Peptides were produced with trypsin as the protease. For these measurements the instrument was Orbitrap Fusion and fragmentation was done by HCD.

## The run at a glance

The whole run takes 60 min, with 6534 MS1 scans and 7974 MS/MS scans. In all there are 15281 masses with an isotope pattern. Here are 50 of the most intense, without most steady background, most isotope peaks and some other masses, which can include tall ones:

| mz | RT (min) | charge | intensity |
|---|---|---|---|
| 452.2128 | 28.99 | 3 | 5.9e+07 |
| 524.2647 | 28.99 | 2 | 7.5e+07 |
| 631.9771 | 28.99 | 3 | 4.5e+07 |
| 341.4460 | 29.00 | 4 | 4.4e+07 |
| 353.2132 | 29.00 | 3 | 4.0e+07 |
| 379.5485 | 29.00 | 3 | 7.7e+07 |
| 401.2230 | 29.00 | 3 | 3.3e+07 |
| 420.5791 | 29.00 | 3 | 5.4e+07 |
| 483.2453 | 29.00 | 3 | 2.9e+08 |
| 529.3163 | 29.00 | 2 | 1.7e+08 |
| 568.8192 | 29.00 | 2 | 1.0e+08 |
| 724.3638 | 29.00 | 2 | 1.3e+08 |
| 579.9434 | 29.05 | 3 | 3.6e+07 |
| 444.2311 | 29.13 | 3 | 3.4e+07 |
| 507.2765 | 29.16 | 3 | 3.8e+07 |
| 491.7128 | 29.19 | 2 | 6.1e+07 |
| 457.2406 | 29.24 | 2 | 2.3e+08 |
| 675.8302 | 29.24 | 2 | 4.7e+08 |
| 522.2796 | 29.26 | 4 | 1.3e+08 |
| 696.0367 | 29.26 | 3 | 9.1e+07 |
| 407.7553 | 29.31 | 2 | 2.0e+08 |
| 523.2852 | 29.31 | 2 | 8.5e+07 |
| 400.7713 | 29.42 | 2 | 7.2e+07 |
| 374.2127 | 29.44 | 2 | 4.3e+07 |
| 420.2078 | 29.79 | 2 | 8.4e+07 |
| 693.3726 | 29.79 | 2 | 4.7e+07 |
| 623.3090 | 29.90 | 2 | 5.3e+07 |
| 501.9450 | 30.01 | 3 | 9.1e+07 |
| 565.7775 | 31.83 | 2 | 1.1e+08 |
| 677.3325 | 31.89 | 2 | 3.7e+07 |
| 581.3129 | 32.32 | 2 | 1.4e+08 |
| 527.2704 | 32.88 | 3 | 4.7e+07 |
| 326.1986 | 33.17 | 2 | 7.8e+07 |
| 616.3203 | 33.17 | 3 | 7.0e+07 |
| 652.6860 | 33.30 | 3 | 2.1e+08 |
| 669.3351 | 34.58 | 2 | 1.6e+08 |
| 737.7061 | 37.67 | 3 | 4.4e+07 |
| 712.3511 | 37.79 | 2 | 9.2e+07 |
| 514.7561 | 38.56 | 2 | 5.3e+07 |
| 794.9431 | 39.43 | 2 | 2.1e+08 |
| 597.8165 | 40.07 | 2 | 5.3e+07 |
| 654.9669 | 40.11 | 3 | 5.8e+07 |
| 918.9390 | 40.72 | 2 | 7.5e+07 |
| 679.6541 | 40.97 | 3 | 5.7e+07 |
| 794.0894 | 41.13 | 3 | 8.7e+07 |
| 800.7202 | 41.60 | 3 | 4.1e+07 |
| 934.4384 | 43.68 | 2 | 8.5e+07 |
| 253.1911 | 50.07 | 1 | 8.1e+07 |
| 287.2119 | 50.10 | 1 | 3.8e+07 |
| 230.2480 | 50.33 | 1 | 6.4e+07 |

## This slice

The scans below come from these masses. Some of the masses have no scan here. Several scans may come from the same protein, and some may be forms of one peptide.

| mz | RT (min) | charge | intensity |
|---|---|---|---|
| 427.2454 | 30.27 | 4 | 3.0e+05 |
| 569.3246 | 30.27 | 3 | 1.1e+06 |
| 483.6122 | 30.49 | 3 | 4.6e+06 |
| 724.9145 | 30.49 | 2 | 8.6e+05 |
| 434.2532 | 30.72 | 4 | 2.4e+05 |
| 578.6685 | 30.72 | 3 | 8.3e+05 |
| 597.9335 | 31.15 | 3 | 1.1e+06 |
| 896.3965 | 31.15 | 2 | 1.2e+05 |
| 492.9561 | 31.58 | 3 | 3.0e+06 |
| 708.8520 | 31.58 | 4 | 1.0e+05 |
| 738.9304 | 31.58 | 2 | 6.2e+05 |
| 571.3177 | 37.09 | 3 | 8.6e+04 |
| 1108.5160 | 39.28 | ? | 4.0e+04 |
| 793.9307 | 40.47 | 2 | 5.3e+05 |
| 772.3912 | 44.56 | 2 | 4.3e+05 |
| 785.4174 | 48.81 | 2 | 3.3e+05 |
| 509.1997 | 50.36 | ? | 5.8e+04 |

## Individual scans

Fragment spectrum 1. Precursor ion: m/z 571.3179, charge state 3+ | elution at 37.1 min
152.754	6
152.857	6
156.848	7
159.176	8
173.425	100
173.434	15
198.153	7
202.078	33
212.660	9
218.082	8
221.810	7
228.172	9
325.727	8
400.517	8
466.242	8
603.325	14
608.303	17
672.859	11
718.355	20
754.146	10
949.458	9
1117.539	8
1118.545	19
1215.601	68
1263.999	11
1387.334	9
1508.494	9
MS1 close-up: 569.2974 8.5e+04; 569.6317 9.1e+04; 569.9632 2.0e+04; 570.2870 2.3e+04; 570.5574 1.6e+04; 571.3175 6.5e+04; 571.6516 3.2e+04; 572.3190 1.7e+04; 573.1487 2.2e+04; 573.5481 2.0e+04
Peak identities: y4 = 603.325, y5 = 718.355, y9 = 1118.545, y10 = 1215.601, y10++ = 608.303
Putative peptide: LGVVKPGLTEDELWR
P(correct): 90%
Source protein: Sidoreflexin (LOC106577244, A0A1S3N5R0, Salmo salar)

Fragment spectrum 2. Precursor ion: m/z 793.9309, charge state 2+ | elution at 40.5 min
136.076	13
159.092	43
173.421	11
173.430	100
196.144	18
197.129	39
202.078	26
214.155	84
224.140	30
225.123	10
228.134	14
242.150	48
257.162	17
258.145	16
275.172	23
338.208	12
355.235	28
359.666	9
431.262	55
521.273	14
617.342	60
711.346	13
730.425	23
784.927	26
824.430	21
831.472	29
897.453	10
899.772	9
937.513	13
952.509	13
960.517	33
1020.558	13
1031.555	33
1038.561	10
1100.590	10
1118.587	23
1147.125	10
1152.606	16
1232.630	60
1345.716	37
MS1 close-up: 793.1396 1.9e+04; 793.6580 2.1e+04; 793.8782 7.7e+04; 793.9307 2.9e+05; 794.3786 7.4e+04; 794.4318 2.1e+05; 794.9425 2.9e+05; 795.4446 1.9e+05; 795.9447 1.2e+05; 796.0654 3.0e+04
Peak identities: y2 = 275.172, y4 = 431.262, y5 = 617.342, y6 = 730.425, y7 = 831.472, y8 = 960.517, y9 = 1031.555, y10 = 1118.587, y11 = 1232.630, y12 = 1345.716, b2 = 242.150, b3 = 355.235, y2-H2O = 257.162, y2-NH3 = 258.145, b2-H2O = 224.140, b2-NH3 = 225.123, b3-NH3 = 338.208, b9-H2O = 952.509, a2 = 214.155, p-H2O++ = 784.927, internal-IN = 228.134, immonium W = 159.092
Putative peptide: QLINSAETLWGVQK
P(correct): 99%
Source protein: a variant or close relative of L-lactate dehydrogenase (LOC106573043, A0A1S3MJX7, Salmo salar)

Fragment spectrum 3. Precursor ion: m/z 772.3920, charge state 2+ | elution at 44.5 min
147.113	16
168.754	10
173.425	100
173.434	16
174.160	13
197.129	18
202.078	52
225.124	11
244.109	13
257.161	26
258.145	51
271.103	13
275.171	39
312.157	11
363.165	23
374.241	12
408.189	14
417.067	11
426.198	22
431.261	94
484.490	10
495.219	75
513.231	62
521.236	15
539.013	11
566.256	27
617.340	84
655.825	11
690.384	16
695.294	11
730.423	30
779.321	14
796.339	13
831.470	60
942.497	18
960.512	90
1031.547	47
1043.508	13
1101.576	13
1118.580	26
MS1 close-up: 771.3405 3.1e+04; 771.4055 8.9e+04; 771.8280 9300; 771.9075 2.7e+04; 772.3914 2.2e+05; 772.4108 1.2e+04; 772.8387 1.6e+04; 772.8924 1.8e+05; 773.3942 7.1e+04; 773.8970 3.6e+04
Peak identities: y1 = 147.113, y2 = 275.171, y3 = 374.241, y4 = 431.261, y5 = 617.340, y6 = 730.423, y7 = 831.470, y8 = 960.512, y9 = 1031.547, y10 = 1118.580, b2 = 225.124, b3 = 312.157, b4 = 426.198, b5 = 513.231, y2-H2O = 257.161, y2-NH3 = 258.145, y8-H2O = 942.497, b4-H2O = 408.189, b5-H2O = 495.219, b6-H2O = 566.256, b7-H2O = 695.294, b8-H2O = 796.339, a2 = 197.129, internal-WG = 244.109
Putative peptide: [-17.0265]-QLSNSAETLWGVQK
P(correct): 99%
Source protein: L-lactate dehydrogenase (LOC106573043, A0A1S3MJX7, Salmo salar)

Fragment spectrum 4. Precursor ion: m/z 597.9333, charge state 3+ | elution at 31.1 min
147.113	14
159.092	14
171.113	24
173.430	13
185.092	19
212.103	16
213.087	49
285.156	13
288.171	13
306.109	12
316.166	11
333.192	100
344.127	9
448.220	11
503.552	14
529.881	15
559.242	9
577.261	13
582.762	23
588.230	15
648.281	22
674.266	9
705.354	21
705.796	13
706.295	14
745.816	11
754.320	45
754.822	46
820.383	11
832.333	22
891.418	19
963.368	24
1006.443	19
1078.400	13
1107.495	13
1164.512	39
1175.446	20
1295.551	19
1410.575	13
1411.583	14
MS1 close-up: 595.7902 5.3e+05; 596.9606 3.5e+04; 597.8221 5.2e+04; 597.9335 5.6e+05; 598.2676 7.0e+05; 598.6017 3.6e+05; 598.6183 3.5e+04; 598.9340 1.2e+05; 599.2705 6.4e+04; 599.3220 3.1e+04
Peak identities: y1 = 147.113, y2 = 333.192, y3 = 448.220, y4 = 577.261, y5 = 705.354, y6 = 820.383, y7 = 891.418, y8 = 1006.443, y9 = 1107.495, y10 = 1164.512, y10++ = 582.762, y11 = 1295.551, y11++ = 648.281, y12 = 1410.575, y12++ = 705.796, y13++ = 754.320, b2 = 171.113, b3 = 285.156, y2-NH3 = 316.166, internal-PD-CO = 185.092, internal-NP = 212.103, internal-PD = 213.087, internal-PDM = 344.127, immonium W = 159.092, y12++ 13C = 706.295, y13++ 13C = 754.822, y12 13C = 1411.583
Putative peptide: GLNPDMGTDADKEDWK
P(correct): 99%
Source protein: L-lactate dehydrogenase (LOC106573043, A0A1S3MJX7, Salmo salar)

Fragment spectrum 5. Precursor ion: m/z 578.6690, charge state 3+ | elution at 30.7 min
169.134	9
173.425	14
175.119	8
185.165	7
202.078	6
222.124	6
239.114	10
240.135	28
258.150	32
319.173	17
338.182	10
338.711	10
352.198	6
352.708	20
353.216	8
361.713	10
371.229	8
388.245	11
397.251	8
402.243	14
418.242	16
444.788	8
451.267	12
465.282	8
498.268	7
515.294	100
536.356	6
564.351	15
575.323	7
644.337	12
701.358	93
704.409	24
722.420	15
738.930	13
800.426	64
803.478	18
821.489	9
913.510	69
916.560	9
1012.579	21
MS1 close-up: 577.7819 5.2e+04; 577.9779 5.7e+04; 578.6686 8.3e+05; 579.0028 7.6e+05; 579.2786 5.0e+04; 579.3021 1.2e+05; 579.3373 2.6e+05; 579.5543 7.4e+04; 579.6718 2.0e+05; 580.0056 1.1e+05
Peak identities: y1 = 175.119, y3 = 319.173, y4 = 418.242, y5 = 515.294, y5++ = 258.150, y6 = 644.337, y7 = 701.358, y8 = 800.426, y9 = 913.510, y10 = 1012.579, y11++ = 575.323, y14++ = 738.930, b3 = 371.229, b6 = 722.420, b6++ = 361.713, b7 = 821.489, y5-NH3 = 498.268, b2-H2O = 240.135, b3-H2O = 353.216, b6-H2O = 704.409, b6-H2O++ = 352.708, b7-H2O = 803.478, b7-H2O++ = 402.243, b8-H2O = 916.560, internal-TH = 239.114, internal-THV = 338.182, internal-ITH = 352.198, internal-ITHV = 451.267, internal-LITH = 465.282
Putative peptide: EKLITHVLVGEPVGSR
P(correct): 99%
Source protein: a variant or close relative of L-lactate dehydrogenase (LOC106573043, A0A1S3MJX7, Salmo salar)

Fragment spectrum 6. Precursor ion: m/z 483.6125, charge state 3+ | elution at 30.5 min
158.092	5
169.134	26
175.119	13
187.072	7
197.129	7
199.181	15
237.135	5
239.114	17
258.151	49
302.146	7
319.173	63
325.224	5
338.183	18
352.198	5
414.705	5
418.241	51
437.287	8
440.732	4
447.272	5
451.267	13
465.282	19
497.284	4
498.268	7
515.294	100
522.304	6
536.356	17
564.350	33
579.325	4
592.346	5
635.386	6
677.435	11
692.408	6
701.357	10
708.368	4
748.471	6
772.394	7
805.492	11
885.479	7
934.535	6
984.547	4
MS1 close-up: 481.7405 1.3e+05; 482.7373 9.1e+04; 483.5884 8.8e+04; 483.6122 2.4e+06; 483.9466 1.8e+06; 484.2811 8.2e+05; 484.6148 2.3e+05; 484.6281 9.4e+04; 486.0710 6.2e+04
Peak identities: y1 = 175.119, y3 = 319.173, y4 = 418.241, y5 = 515.294, y5++ = 258.151, y7 = 701.357, y8 = 772.394, y9 = 885.479, y10 = 984.547, b4 = 465.282, b5 = 564.350, b6 = 677.435, b7 = 748.471, b8 = 805.492, b9 = 934.535, y1-NH3 = 158.092, y3-NH3 = 302.146, y5-H2O = 497.284, y5-NH3 = 498.268, b4-H2O = 447.272, a2 = 199.181, a4 = 437.287, a5 = 536.356, internal-PV-CO = 169.134, internal-GE = 187.072, internal-PV = 197.129, internal-HV = 237.135, internal-TH = 239.114, internal-THV = 338.183, internal-ITH = 352.198, internal-ITHV = 451.267
Putative peptide: LITHVLAGEPVGSR
P(correct): 99%
Source protein: L-lactate dehydrogenase (LOC106573043, A0A1S3MJX7, Salmo salar)

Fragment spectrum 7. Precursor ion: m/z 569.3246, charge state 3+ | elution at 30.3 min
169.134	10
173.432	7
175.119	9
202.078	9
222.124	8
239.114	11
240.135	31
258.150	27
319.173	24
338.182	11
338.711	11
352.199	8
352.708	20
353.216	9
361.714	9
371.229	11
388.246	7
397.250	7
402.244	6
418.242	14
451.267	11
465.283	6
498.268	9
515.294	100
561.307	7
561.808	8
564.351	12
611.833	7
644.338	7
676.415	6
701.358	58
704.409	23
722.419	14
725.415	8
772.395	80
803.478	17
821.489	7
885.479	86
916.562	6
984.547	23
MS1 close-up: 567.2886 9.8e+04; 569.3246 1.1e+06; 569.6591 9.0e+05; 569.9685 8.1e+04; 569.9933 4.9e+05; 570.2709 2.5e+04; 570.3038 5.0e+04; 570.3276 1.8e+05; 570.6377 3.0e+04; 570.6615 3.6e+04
Relative to scan 6, the neutral mass is about 257.14 Da heavier. Recurring here: scan 6's y3, y4, y5, y5++, y7, y8, y9 and y10. Shifted by that mass: that scan's b4 to 722.419 (b6 here), b5 to 821.489 (b7 here).
Peak identities: y1 = 175.119, y3 = 319.173, y4 = 418.242, y5 = 515.294, y5++ = 258.150, y6 = 644.338, y7 = 701.358, y8 = 772.395, y9 = 885.479, y10 = 984.547, y11++ = 561.307, y12++ = 611.833, b3 = 371.229, b6 = 722.419, b6++ = 361.714, b7 = 821.489, y5-NH3 = 498.268, b2-H2O = 240.135, b3-H2O = 353.216, b6-H2O = 704.409, b6-H2O++ = 352.708, b7-H2O = 803.478, b7-H2O++ = 402.244, b8-H2O = 916.562, internal-TH = 239.114, internal-THV = 338.182, internal-ITH = 352.199, internal-ITHV = 451.267, internal-LITH = 465.283, y11++ 13C = 561.808
Putative peptide: EKLITHVLAGEPVGSR
P(correct): 99%
Source protein: L-lactate dehydrogenase (LOC106573043, A0A1S3MJX7, Salmo salar)

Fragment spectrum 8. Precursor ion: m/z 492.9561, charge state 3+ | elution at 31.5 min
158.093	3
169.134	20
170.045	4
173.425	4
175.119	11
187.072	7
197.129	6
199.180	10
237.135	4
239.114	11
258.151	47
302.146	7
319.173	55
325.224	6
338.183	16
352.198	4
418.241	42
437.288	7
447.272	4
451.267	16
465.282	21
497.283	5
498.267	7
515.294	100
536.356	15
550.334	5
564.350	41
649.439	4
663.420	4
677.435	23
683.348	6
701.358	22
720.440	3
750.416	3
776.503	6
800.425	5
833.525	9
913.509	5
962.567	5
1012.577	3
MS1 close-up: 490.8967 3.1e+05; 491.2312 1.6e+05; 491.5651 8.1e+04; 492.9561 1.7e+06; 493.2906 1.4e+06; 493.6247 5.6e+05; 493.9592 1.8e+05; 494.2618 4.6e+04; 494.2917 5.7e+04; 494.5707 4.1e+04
Against scan 5, the neutral mass is about 257.14 Da lighter. The peaks in common include scan 5's y3, y4, y5, y5++, y7, y8, y9 and y10. Shifted by that mass: that scan's b6 to 465.282 (b4 here), b7 to 564.350 (b5 here).
Peak identities: y1 = 175.119, y3 = 319.173, y4 = 418.241, y5 = 515.294, y5++ = 258.151, y7 = 701.358, y8 = 800.425, y9 = 913.509, y10 = 1012.577, b4 = 465.282, b5 = 564.350, b6 = 677.435, b7 = 776.503, b8 = 833.525, b9 = 962.567, y1-NH3 = 158.093, y3-NH3 = 302.146, y5-H2O = 497.283, y5-NH3 = 498.267, y7-H2O = 683.348, b4-H2O = 447.272, a2 = 199.180, a4 = 437.288, a5 = 536.356, a6 = 649.439, internal-PV-CO = 169.134, internal-GE = 187.072, internal-PV = 197.129, internal-HV = 237.135, internal-TH = 239.114, internal-THV = 338.183, internal-ITH = 352.198, internal-ITHV = 451.267
Putative peptide: LITHVLVGEPVGSR
P(correct): 99%
Source protein: a variant or close relative of L-lactate dehydrogenase (LOC106573043, A0A1S3MJX7, Salmo salar)

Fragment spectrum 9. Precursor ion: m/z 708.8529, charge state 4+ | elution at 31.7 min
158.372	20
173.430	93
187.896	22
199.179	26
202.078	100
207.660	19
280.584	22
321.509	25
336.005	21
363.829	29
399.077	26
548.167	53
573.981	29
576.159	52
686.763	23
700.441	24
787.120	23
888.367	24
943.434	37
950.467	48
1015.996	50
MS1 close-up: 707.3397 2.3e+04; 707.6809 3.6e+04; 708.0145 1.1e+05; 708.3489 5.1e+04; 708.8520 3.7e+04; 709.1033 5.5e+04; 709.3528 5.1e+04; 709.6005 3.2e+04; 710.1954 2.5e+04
Peak identities: none made
Putative peptide: none found

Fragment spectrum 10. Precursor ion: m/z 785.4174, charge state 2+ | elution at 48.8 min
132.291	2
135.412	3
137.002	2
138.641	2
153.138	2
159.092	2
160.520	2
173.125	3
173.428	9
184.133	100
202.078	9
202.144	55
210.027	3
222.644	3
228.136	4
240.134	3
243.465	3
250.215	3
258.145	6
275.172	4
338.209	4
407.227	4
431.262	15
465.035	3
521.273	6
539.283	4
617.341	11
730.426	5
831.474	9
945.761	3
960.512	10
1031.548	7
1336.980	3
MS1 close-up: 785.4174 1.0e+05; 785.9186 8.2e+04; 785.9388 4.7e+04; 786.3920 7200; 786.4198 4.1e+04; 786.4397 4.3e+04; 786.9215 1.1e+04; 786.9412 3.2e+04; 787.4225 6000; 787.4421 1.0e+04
Compared with scan 2, the neutral mass is about 17.03 Da lighter. The peaks in common include that scan's y2, y4, y5, y6, y7, y8 and y9. Moved by the same mass: scan 2's b3 to 338.209.
Peak identities: y2 = 275.172, y4 = 431.262, y5 = 617.341, y6 = 730.426, y7 = 831.474, y8 = 960.512, y9 = 1031.548, b3 = 338.209, b5 = 539.283, y2-NH3 = 258.145, b5-H2O = 521.273, immonium W = 159.092
Putative peptide: [-17.0265]-QLINSAETLWGVQK
P(correct): 99%
Source protein: a variant or close relative of L-lactate dehydrogenase (LOC106573043, A0A1S3MJX7, Salmo salar)

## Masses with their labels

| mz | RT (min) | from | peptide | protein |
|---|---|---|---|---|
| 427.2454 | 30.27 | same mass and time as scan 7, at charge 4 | EKLITHVLAGEPVGSR | L-lactate dehydrogenase (A0A1S3MJX7) |
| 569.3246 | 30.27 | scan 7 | EKLITHVLAGEPVGSR | L-lactate dehydrogenase (A0A1S3MJX7) |
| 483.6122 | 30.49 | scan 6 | LITHVLAGEPVGSR | L-lactate dehydrogenase (A0A1S3MJX7) |
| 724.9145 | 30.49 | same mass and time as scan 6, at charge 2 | LITHVLAGEPVGSR | L-lactate dehydrogenase (A0A1S3MJX7) |
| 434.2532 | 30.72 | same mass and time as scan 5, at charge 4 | EKLITHVLVGEPVGSR | a variant or close relative of L-lactate dehydrogenase (A0A1S3MJX7) |
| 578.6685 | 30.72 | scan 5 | EKLITHVLVGEPVGSR | a variant or close relative of L-lactate dehydrogenase (A0A1S3MJX7) |
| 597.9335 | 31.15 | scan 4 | GLNPDMGTDADKEDWK | L-lactate dehydrogenase (A0A1S3MJX7) |
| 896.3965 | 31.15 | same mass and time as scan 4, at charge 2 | GLNPDMGTDADKEDWK | L-lactate dehydrogenase (A0A1S3MJX7) |
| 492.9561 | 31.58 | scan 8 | LITHVLVGEPVGSR | a variant or close relative of L-lactate dehydrogenase (A0A1S3MJX7) |
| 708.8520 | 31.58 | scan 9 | unassigned | - |
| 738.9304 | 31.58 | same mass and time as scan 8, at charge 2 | LITHVLVGEPVGSR | a variant or close relative of L-lactate dehydrogenase (A0A1S3MJX7) |
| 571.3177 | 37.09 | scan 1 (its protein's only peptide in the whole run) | LGVVKPGLTEDELWR | Sidoreflexin (A0A1S3N5R0) (rests on one peptide) |
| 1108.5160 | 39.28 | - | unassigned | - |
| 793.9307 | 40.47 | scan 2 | QLINSAETLWGVQK | a variant or close relative of L-lactate dehydrogenase (A0A1S3MJX7) |
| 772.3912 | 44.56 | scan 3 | [-17.0265]-QLSNSAETLWGVQK | L-lactate dehydrogenase (A0A1S3MJX7) |
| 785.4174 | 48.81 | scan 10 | [-17.0265]-QLINSAETLWGVQK | a variant or close relative of L-lactate dehydrogenase (A0A1S3MJX7) |
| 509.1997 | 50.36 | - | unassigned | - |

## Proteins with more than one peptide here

- Scans 2, 3, 4, 5, 6, 7, 8 and 10: 7 peptides of L-lactate dehydrogenase (LOC106573043, A0A1S3MJX7, Salmo salar) or of its close relatives.